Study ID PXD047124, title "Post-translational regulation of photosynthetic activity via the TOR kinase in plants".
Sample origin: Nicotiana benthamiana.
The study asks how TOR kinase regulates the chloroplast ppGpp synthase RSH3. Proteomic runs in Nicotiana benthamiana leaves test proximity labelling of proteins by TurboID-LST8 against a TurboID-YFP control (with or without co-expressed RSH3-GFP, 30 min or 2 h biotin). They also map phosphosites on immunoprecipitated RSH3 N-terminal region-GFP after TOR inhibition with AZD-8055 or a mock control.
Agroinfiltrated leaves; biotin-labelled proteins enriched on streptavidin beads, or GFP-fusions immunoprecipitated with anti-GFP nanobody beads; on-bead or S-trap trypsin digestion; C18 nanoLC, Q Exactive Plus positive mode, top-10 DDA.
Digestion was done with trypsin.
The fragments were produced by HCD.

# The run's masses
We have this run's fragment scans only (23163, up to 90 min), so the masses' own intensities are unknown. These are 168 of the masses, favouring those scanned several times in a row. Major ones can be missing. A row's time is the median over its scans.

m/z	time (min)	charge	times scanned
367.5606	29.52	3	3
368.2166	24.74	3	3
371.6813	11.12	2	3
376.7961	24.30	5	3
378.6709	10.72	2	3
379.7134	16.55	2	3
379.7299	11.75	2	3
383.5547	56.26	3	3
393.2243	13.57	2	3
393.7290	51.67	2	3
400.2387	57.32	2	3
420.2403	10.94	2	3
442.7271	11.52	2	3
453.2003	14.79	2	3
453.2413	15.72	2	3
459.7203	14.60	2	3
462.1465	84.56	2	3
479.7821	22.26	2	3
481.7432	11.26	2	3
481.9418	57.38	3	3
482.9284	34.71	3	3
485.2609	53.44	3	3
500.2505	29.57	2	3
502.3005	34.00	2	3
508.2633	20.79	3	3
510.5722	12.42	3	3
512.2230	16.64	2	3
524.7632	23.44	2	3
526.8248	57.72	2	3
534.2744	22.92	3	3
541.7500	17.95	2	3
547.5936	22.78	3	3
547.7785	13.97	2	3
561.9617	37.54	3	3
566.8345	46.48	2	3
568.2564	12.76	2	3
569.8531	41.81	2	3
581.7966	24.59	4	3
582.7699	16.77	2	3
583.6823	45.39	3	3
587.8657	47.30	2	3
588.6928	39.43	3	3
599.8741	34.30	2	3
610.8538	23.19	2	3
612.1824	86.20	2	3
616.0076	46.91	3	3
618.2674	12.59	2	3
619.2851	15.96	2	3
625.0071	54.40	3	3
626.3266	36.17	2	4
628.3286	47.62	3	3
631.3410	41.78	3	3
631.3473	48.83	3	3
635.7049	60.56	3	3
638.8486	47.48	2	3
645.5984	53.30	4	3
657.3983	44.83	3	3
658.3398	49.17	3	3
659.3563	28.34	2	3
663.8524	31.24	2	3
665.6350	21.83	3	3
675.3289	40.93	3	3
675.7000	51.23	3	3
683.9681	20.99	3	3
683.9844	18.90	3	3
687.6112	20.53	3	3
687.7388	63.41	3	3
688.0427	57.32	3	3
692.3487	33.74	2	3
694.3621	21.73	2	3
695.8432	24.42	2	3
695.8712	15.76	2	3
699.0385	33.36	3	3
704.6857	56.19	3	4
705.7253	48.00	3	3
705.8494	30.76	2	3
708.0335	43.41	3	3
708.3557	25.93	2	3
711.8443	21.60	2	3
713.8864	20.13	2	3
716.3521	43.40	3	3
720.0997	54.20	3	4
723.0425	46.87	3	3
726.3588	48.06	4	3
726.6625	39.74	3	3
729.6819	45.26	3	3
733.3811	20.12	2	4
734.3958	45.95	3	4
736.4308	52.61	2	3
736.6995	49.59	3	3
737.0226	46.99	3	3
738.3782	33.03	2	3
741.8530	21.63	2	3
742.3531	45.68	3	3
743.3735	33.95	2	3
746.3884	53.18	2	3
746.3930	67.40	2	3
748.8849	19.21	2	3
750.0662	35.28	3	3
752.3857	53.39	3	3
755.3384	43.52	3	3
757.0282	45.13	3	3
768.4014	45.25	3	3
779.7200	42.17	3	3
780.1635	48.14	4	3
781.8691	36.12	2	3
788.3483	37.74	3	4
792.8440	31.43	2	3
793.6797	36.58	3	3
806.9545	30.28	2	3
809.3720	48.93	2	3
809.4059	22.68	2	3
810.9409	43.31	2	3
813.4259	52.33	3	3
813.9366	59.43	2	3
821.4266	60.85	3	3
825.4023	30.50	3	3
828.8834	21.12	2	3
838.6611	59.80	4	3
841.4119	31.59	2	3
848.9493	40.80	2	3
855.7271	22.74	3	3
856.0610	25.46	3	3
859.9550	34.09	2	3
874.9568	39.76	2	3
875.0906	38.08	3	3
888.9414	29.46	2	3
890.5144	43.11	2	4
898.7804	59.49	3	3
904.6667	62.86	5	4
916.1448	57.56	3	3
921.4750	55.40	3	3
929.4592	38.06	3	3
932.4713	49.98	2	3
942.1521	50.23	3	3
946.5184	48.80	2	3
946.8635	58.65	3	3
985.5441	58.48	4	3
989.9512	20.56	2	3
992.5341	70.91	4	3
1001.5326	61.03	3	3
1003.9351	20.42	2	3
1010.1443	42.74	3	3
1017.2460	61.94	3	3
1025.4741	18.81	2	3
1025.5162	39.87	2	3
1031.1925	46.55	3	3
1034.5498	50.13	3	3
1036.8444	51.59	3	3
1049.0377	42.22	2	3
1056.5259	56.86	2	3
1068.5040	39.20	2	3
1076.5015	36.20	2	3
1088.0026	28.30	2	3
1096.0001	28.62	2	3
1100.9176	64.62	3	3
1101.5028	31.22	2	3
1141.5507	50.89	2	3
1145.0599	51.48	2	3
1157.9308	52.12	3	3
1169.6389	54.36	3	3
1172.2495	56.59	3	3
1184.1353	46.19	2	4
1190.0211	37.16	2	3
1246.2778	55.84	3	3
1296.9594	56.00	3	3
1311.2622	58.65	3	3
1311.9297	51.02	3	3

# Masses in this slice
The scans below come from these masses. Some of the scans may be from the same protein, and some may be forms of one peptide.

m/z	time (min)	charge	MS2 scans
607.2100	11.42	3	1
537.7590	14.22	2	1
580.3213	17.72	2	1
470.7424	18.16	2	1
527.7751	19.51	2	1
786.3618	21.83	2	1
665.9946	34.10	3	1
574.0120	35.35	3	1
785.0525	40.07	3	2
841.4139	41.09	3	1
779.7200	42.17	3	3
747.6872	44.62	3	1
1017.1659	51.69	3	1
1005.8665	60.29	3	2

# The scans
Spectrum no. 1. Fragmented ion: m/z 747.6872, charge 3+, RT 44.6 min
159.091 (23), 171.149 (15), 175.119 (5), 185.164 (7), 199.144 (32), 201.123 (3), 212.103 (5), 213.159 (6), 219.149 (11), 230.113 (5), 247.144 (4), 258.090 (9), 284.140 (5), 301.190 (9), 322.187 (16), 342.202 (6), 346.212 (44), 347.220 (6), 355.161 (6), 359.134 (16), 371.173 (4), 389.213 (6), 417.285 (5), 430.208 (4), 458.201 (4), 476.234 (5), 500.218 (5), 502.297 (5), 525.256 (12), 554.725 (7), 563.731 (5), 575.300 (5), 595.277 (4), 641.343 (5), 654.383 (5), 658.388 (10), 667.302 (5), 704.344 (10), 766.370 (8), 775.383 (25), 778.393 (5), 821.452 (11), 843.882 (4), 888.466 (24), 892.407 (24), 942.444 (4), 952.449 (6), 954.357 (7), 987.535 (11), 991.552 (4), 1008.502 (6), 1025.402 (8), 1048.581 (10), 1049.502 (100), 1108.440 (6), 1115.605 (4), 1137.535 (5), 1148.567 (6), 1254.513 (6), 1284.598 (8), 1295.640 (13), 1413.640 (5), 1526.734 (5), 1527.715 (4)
Fragment annotation: 476.234 y4, 575.300 y5, 704.344 y6, 775.383 y7, 888.466 y8, 987.535 y9, 1025.402 b9, 1254.513 b11, 201.123 y2-NH3, 1108.440 b10-H2O, 199.144 a2
Hits:
  LP[Oxidation]M[Oxidation]FGC[Carbamidomethyl]TDATQVLAEVEEAK (0.35)
  another sequence or form (0.65)

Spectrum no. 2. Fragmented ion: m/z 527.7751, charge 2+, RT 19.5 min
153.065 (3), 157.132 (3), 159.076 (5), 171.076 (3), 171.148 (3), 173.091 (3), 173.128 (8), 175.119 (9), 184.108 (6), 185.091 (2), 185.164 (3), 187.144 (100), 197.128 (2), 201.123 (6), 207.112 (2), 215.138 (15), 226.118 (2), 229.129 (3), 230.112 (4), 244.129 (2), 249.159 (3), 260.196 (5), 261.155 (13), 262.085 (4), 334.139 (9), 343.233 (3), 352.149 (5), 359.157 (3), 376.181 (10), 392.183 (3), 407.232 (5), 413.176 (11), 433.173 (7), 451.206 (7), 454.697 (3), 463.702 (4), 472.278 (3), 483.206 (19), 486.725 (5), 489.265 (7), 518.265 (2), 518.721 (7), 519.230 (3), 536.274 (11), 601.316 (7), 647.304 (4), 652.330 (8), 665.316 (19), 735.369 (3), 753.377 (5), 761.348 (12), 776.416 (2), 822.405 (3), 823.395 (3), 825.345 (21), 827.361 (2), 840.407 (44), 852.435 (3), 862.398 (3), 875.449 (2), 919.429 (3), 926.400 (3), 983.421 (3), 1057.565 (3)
Fragment annotation: 261.155 y2, 376.181 y3, 489.265 y4, 652.330 y5, 753.377 y6, 840.407 y7, 215.138 b2, 244.129 y2-NH3, 359.157 y3-NH3, 735.369 y6-H2O, 197.128 b2-H2O, 187.144 a2, 173.128 internal-IS-CO, 201.123 internal-IS, 334.139 internal-STY-H2O, 352.149 internal-STY, 392.183 internal-YLD
Hits:
  TISTYLDNK (0.99)

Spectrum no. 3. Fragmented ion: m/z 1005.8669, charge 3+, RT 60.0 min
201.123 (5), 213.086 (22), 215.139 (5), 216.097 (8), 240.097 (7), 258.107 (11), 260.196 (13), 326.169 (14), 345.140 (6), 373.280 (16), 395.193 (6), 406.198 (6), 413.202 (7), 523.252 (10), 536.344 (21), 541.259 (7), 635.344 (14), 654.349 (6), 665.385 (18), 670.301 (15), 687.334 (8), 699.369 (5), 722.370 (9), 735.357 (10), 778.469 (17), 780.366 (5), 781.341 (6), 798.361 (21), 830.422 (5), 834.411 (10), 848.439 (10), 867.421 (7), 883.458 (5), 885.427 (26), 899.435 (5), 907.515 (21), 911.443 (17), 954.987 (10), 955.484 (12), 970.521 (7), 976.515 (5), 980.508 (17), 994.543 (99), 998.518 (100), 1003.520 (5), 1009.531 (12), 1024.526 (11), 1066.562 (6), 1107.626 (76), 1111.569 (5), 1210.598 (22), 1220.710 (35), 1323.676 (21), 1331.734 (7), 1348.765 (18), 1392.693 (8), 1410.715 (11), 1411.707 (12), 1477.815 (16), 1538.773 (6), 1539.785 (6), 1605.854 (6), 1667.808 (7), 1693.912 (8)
Fragment annotation: 260.196 y2, 373.280 y3, 536.344 y4, 665.385 y5, 907.515 y7, 994.543 y8, 1107.626 y9, 1220.710 y10, 1348.765 y11, 1477.815 y12, 1009.531 y17²⁺, 635.344 b5, 722.370 b6, 885.427 b7, 998.518 b8, 1210.598 b10, 1323.676 b11, 1410.715 b12, 1538.773 b13, 1667.808 b14, 834.411 b14²⁺, 954.987 b16²⁺, 1331.734 y11-NH3, 867.421 b7-H2O, 980.508 b8-H2O, 1392.693 b12-H2O, 970.521 a8, 201.123 internal-LS, 213.086 internal-PD, 215.139 internal-TL, 216.097 internal-SQ, 240.097 internal-QE-H2O, 258.107 internal-QE, 326.169 internal-LPD, 345.140 internal-SQE, 406.198 internal-EYL, 413.202 internal-PDLS, 541.259 internal-PDLSQ, 670.301 internal-PDLSQE, 955.484 b16²⁺ iso1, 1411.707 b12 iso1, 1539.785 b13 iso1
Hits:
  KYETLSYLPDLSQEQLLSE[Methyl]VEYLLK (0.30)
  KYETLSYLPDLSQEQLLSEVE[Methyl]YLLK (0.25)
  another sequence or form (0.45)
The doubt is over which residue is modified.

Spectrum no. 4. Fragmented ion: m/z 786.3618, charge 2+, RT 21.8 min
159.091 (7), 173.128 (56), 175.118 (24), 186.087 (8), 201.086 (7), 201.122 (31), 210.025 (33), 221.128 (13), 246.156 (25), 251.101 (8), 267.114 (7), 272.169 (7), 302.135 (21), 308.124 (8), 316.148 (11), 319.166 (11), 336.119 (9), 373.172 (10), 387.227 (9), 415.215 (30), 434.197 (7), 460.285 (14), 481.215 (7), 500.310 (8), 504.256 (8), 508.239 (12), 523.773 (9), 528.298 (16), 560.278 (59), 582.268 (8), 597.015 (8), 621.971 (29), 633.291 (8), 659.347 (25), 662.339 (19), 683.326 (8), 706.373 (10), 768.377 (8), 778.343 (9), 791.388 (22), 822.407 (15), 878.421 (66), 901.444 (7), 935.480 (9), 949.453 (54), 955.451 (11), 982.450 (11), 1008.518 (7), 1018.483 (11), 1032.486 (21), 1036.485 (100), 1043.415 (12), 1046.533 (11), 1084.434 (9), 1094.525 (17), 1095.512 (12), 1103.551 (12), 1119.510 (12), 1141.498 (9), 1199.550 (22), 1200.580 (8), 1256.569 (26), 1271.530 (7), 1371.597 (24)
Fragment annotation: 175.118 y1, 246.156 y2, 460.285 y4, 662.339 y6, 791.388 y7, 878.421 y8, 949.453 y9, 1036.485 y10, 1199.550 y11, 1256.569 y12, 1371.597 y13, 201.122 b2, 316.148 b3, 373.172 b4, 1018.483 y10-H2O, 173.128 a2, 251.101 internal-YS, 308.124 internal-GYS, 336.119 internal-DGY
Hits:
  SLDGYSASESDTIAR (0.99)

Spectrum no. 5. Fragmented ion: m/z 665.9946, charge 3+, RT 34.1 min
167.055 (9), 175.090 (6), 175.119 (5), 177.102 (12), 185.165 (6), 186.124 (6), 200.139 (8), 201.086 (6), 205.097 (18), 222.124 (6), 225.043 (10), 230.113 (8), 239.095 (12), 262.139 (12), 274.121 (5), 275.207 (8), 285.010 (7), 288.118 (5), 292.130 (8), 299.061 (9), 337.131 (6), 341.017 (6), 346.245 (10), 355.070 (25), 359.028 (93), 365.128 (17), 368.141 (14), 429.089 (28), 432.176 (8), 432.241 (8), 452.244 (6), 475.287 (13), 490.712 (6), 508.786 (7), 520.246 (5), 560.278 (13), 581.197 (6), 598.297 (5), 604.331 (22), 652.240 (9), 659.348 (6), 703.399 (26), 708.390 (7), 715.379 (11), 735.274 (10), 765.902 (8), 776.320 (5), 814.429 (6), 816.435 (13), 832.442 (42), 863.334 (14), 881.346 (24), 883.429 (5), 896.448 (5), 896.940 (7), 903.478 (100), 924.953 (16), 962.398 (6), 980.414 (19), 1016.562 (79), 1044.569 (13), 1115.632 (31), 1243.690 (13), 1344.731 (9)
Fragment annotation: 275.207 y2, 346.245 y3, 475.287 y4, 604.331 y5, 703.399 y6, 832.442 y7, 903.478 y8, 452.244 y8²⁺, 1016.562 y9, 508.786 y9²⁺, 1115.632 y10, 1243.690 y11, 1344.731 y12, 708.390 y13²⁺, 765.902 y14²⁺, 816.435 y15²⁺, 896.448 y16²⁺, 924.953 y17²⁺, 205.097 b2, 365.128 b3, 581.197 b5, 652.240 b6, 881.346 b8, 980.414 b9, 814.429 y7-H2O, 735.274 b7-H2O, 863.334 b8-H2O, 962.398 b9-H2O, 177.102 a2, 337.131 a3, 200.139 internal-AK, 201.086 internal-AE, 230.113 internal-TQ, 288.118 internal-TDA
Hits:
  FGC[Carbamidomethyl]TDATQVLAEVEEAKK (0.99)

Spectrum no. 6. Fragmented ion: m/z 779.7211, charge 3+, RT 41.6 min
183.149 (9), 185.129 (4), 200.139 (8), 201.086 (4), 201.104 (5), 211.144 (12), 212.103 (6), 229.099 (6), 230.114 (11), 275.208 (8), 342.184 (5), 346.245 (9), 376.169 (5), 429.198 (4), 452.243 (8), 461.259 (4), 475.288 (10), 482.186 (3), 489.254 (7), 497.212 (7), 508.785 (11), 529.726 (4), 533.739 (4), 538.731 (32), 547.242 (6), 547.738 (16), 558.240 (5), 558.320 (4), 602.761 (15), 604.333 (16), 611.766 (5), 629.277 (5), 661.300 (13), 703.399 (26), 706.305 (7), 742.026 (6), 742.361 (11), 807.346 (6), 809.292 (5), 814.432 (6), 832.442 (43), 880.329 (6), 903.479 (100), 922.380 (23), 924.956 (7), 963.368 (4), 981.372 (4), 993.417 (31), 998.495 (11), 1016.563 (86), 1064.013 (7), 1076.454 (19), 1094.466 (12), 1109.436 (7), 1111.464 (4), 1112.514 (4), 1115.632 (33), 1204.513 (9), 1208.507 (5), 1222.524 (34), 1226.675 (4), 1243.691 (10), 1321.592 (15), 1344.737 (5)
Relative to scan 5, the neutral mass is about 341.18 Da heavier. Shared peaks include that scan's y8, y8²⁺, y9, y9²⁺, y10, y11, y12 and y17²⁺. Shifted by that mass: scan 5's b3 to 706.305 (b6 here), b5 to 922.380 (b8 here), b6 to 993.417 (b9 here), b8 to 1222.524 (b11 here), b9 to 1321.592 (b12 here).
Fragment annotation: 275.208 y2, 346.245 y3, 475.288 y4, 604.333 y5, 703.399 y6, 832.442 y7, 903.479 y8, 452.243 y8²⁺, 1016.563 y9, 508.785 y9²⁺, 1115.632 y10, 558.320 y10²⁺, 1243.691 y11, 1344.737 y12, 924.956 y17²⁺, 998.495 y18²⁺, 1064.013 y19²⁺, 742.026 y20³⁺, 211.144 b2, 342.184 b3, 489.254 b4, 706.305 b6, 807.346 b7, 922.380 b8, 993.417 b9, 1094.466 b10, 1222.524 b11, 1321.592 b12, 814.432 y7-H2O, 1076.454 b10-H2O, 1204.513 b11-H2O, 183.149 a2, 461.259 a4, 185.129 internal-LA, 200.139 internal-AK, 201.086 internal-AE, 201.104 internal-PM-CO, 212.103 internal-TQ-H2O, 229.099 internal-PM, 230.114 internal-TQ, 376.169 internal-PMF, 429.198 internal-AEVE, 742.361 y20³⁺ iso1
Hits:
  LPMFGC[Carbamidomethyl]TDATQVLAEVEEAKK (0.55)
  PLMFGC[Carbamidomethyl]TDATQVLAEVEEAKK (0.40)
The peaks leave doubt about the order of one residue pair.

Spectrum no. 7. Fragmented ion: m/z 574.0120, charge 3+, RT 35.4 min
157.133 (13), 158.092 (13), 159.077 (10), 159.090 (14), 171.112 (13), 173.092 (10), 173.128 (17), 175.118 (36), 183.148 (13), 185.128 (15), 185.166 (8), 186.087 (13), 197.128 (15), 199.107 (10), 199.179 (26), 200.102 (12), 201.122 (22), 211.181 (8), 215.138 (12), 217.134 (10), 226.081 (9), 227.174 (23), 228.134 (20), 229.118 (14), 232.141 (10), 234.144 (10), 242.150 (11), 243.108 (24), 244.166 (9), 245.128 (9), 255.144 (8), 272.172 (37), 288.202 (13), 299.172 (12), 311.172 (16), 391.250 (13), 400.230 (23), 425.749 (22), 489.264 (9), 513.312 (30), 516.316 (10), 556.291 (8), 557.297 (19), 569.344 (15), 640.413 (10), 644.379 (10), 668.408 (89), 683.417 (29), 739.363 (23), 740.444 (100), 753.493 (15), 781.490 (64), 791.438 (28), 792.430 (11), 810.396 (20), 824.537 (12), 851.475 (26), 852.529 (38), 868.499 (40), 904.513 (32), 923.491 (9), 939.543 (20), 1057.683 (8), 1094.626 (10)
Fragment annotation: 175.118 y1, 272.172 y2, 400.230 y3, 513.312 y4, 683.417 y6, 740.444 y7, 868.499 y8, 939.543 y9, 569.344 b5, 668.408 b6, 781.490 b7, 391.250 b7²⁺, 852.529 b8, 1094.626 b11, 158.092 y1-NH3, 255.144 y2-NH3, 851.475 y8-NH3, 640.413 a6, 753.493 a7, 824.537 a8, 157.133 internal-LA-CO, 171.112 internal-GL, 173.128 internal-TV-CO, 185.128 internal-LA, 186.087 internal-QG, 197.128 internal-IT-H2O, 199.179 internal-LL-CO, 200.102 internal-AQ, 201.122 internal-TV, 215.138 internal-IT, 227.174 internal-LL, 228.134 internal-GGL, 242.150 internal-LQ, 243.108 internal-QGG
Hits:
  RPITTVLAQGGLLQPR (0.99)

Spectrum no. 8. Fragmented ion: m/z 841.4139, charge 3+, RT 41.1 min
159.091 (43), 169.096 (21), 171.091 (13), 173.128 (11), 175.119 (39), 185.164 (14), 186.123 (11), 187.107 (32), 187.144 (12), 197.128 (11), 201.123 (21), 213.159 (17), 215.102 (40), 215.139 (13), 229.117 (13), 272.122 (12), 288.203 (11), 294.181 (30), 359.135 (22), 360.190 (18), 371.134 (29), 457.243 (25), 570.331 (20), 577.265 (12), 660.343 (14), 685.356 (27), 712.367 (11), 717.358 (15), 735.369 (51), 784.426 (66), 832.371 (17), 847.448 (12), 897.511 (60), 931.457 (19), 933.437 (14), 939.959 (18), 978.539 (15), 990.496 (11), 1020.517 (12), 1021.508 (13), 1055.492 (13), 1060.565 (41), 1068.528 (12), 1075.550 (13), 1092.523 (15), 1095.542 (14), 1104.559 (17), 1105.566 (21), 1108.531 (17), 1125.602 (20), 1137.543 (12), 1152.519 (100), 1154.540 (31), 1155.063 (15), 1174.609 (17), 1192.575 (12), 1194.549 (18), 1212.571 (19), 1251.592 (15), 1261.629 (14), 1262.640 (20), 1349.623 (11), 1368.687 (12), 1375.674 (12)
Fragment annotation: 294.181 y2, 457.243 y3, 570.331 y4, 685.356 y5, 784.426 y6, 897.511 y7, 1060.565 y8, 1174.609 y9, 1261.629 y10, 1375.674 y11, 1068.528 y18²⁺, 1154.540 y20²⁺, 215.102 b2, 272.122 b3, 832.371 b8, 931.457 b9, 187.107 a2, 360.190 internal-PYV, 1262.640 y10 iso1
Hits:
  VDGN[Deamidated]GKPYVTDNSNYIVDLYFK (0.80)
  VDGNGKPYVTDNSNYIVDLYFK with an M+1 precursor (0.05)
A deamidated peptide is hard to tell from a heavier isotope of the unmodified one.

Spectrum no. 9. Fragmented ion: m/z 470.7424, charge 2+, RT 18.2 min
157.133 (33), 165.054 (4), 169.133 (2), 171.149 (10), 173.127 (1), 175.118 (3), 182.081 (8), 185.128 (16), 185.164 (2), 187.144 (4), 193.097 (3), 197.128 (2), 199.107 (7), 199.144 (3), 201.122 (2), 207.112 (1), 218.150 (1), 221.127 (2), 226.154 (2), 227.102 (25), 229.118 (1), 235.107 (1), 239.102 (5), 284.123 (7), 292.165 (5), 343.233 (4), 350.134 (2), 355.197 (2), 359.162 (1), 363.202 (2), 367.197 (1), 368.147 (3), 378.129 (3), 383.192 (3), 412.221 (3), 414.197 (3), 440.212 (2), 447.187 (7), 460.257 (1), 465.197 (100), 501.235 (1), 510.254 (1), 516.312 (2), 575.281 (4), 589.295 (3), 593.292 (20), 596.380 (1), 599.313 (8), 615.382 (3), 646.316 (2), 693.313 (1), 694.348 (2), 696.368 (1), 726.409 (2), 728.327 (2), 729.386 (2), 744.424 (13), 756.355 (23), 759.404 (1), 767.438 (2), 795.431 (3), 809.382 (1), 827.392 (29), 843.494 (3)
Fragment annotation: 182.081 y1, 239.102 y2, 368.147 y3, 465.197 y4, 593.292 y5, 756.355 y6, 827.392 y7, 414.197 y7²⁺, 185.128 b2, 759.404 b7, 350.134 y3-H2O, 447.187 y4-H2O, 575.281 y5-H2O, 809.382 y7-H2O, 157.133 a2, 199.107 internal-PE-CO, 207.112 internal-AY-CO, 226.154 internal-KP, 227.102 internal-PE, 235.107 internal-AY, 284.123 internal-PEG, 292.165 internal-YK, 355.197 internal-KPE, 363.202 internal-AYK, 412.221 internal-KPEG, 460.257 internal-AYKP
Hits:
  IAYKPEGY (0.99)

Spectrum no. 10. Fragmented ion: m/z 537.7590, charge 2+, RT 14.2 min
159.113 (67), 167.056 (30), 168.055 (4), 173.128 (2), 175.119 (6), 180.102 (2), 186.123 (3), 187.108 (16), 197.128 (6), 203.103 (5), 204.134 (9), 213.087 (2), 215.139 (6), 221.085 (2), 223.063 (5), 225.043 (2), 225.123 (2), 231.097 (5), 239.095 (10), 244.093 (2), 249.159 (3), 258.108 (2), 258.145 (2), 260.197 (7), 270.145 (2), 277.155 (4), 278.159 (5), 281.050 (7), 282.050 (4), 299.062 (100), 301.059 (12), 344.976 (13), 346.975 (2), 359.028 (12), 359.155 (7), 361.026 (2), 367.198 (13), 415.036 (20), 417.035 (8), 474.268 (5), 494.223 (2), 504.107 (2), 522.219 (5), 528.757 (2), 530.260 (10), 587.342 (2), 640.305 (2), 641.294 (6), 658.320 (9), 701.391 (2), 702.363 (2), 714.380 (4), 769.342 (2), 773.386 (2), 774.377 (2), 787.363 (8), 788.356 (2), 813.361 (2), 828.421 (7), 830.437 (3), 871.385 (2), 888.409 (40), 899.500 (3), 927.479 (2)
Fragment annotation: 204.134 y2, 367.198 y3, 530.260 y4, 658.320 y5, 787.363 y6, 888.409 y7, 187.108 b2, 871.385 b7, 186.123 y2-H2O, 641.294 y5-NH3, 270.145 b3-H2O, 159.113 a2, 528.757 parent-H2O²⁺, 359.155 internal-TEQ, 522.219 internal-TEQY
Hits:
  SVTEQYYGK (0.99)

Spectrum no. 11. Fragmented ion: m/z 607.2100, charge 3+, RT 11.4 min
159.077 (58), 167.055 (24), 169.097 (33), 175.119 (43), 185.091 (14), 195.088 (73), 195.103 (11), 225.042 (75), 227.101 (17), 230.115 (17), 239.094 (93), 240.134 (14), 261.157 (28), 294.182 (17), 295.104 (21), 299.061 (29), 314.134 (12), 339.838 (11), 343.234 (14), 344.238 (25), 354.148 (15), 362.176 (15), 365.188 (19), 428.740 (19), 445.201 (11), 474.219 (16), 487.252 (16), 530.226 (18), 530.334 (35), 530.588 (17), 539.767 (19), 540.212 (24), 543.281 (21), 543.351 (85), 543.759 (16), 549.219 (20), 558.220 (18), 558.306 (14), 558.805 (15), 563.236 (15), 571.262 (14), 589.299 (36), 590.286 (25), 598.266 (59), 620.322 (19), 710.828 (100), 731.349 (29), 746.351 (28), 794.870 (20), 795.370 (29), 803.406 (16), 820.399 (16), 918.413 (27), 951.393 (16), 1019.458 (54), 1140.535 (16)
Fragment annotation: none made
Hits: unknown

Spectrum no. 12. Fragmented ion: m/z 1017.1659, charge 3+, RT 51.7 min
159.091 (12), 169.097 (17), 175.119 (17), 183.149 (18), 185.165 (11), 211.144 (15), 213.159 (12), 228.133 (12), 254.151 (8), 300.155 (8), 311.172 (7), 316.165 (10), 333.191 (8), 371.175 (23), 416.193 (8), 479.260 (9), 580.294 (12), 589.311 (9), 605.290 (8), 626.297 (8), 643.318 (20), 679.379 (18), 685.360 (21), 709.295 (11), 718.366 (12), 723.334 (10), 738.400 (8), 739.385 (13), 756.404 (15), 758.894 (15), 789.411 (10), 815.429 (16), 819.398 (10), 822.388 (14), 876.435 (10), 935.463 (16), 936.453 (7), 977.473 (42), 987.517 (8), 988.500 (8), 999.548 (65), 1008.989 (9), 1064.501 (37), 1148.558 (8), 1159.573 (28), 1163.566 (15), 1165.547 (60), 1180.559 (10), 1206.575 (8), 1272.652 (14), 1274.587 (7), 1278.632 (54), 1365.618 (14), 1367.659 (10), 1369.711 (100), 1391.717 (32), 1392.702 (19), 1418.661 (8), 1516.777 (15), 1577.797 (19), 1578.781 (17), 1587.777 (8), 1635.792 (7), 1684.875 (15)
Fragment annotation: 175.119 y1, 605.290 y5, 718.366 y6, 789.411 y7, 999.548 y9, 1159.573 y10, 580.294 y10²⁺, 1272.652 y11, 1369.711 y12, 685.360 y12²⁺, 1516.777 y13, 758.894 y13²⁺, 1684.875 y15, 815.429 b7, 987.517 b9, 1365.618 b12, 316.165 internal-PAF, 371.175 internal-PLC[Carbamidomethyl]
Hits:
  YVDPLNLTAM[Oxidation]AC[Carbamidomethyl]PAFPLC[Carbamidomethyl]PLAITEAER (0.90)
Apparently also in the isolation window: INTQWLLTSGTTEANAWK/2 at m/z 1017.52, with 228.133 b2, 333.191 y2, 589.311 y5, 643.318 b5, 756.404 b6, 819.398 y7, 977.473 y9, 1064.501 y10, 1165.547 y11, 1278.632 y12, 1391.717 y13, 1577.797 y14

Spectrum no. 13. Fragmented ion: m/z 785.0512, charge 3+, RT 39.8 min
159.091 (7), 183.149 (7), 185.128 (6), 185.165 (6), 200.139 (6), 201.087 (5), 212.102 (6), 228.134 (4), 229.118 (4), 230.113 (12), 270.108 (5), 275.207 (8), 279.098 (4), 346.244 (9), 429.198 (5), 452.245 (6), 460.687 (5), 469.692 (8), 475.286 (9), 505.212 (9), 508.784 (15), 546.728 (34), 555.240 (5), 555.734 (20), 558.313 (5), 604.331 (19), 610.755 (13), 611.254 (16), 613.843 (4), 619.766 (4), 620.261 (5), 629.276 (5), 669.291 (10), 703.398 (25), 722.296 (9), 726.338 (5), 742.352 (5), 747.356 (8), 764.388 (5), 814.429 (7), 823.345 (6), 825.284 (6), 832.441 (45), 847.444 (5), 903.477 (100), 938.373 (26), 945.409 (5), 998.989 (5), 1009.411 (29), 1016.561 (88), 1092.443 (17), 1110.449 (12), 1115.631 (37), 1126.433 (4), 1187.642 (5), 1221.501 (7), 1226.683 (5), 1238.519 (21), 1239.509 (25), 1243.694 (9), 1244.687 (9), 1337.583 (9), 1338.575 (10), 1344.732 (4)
Relative to scan 5, this peptide measures about 357.17 Da heavier. Shared peaks include scan 5's y7, y8, y8²⁺, y9, y9²⁺, y10, y11 and y12. Shifted by that mass: scan 5's b3 to 722.296 (b6 here), b5 to 938.373 (b8 here), b6 to 1009.411 (b9 here), b8 to 1238.519 (b11 here), b9 to 1337.583 (b12 here).
Fragment annotation: 275.207 y2, 346.244 y3, 475.286 y4, 604.331 y5, 703.398 y6, 832.441 y7, 903.477 y8, 452.245 y8²⁺, 1016.561 y9, 508.784 y9²⁺, 1115.631 y10, 558.313 y10²⁺, 1243.694 y11, 1344.732 y12, 747.356 y20³⁺, 722.296 b6, 823.345 b7, 938.373 b8, 1009.411 b9, 1110.449 b10, 1238.519 b11, 1337.583 b12, 814.429 y7-H2O, 945.409 b9-CH4SO, 1092.443 b10-H2O, 1221.501 b11-NH3, 183.149 a2, 185.128 internal-LA, 200.139 internal-AK, 201.087 internal-AE, 212.102 internal-TQ-H2O, 228.134 internal-QV, 229.118 internal-EV, 230.113 internal-TQ, 429.198 internal-AEVE, 1244.687 y11 iso1, 1338.575 b12 iso1
Hits:
  LPM[Oxidation]FGC[Carbamidomethyl]TDATQVLAEVEEAKK (0.90)
  PLM[Oxidation]FGC[Carbamidomethyl]TDATQVLAEVEEAKK (0.05)
The peaks leave doubt about the order of one residue pair.

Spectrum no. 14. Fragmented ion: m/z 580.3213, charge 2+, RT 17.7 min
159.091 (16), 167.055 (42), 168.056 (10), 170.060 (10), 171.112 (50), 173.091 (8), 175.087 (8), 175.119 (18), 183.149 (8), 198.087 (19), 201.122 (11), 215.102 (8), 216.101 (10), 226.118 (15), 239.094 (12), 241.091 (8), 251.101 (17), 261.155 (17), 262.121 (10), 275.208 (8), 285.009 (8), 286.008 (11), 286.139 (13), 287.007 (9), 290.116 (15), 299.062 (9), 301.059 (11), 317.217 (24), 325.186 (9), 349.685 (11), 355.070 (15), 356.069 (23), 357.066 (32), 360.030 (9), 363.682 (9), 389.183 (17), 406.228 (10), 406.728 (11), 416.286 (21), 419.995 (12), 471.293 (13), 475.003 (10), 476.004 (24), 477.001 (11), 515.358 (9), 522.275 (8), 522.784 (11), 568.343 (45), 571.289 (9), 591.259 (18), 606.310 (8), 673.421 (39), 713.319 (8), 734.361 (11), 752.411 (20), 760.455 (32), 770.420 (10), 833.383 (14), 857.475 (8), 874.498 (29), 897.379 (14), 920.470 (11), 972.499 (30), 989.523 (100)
Fragment annotation: 317.217 y3, 416.286 y4, 515.358 y5, 673.421 y7, 760.455 y8, 874.498 y9, 989.523 y10, 171.112 b2, 286.139 b3, 857.475 y9-NH3, 972.499 y10-NH3
Hits:
  AVDNSGTVVGIK (0.99)

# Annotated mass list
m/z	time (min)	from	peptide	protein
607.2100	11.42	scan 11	not assigned	-
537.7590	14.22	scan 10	SVTEQYYGK	SIR1
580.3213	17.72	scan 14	AVDNSGTVVGIK	Proteasome subunit alpha type (A0A1U7WEH6)
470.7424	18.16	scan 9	IAYKPEGY	RBCS1 (or a close relative)
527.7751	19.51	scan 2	TISTYLDNK	Aldehyde dehydrogenase family 3 member F1-like isoform X1 (A0AC58TS91)
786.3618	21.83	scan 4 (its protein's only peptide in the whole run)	SLDGYSASESDTIAR	Proteasome-associated protein ECM29 homolog isoform X1 (A0A1U7YIE1) (rests on one peptide)
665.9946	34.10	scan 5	FGC[Carbamidomethyl]TDATQVLAEVEEAKK	RBCS1 (or a close relative)
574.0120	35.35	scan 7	RPITTVLAQGGLLQPR	SIR1
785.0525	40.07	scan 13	LPM[Oxidation]FGC[Carbamidomethyl]TDATQVLAEVEEAKK	RBCS1 (or a close relative)
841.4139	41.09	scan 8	VDGN[Deamidated]GKPYVTDNSNYIVDLYFK (uncertain)	ribose-5-phosphate isomerase (A0A1U7VT74)
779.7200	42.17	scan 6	LPMFGC[Carbamidomethyl]TDATQVLAEVEEAKK (uncertain)	RBCS1 (or a close relative), if the peptide is right
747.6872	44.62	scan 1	LP[Oxidation]M[Oxidation]FGC[Carbamidomethyl]TDATQVLAEVEEAK (only a guess)	RBCS1 (or a close relative), if the peptide is right
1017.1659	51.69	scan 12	YVDPLNLTAM[Oxidation]AC[Carbamidomethyl]PAFPLC[Carbamidomethyl]PLAITEAER	SIR1
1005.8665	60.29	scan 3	KYETLSYLPDLSQEQLLSE[Methyl]VEYLLK (only a guess)	RBCS1, if the peptide is right

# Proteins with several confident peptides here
- Scans 5, 9 and 13: 3 peptides of Ribulose bisphosphate carboxylase small subunit, chloroplastic 1 (RBCS1, P69250, Nicotiana sylvestris). These scans cover residues 129-149 and 173-180 of its 180 residues. Each could also come from a close relative. Scans 1, 3 and 6 may belong here too.
- Scans 7, 10 and 12: 3 peptides of Sulfite reductase 1 [ferredoxin], chloroplastic (SIR1, O82802, Nicotiana tabacum). These scans cover residues 391-399 and 475-517 of its 693 residues.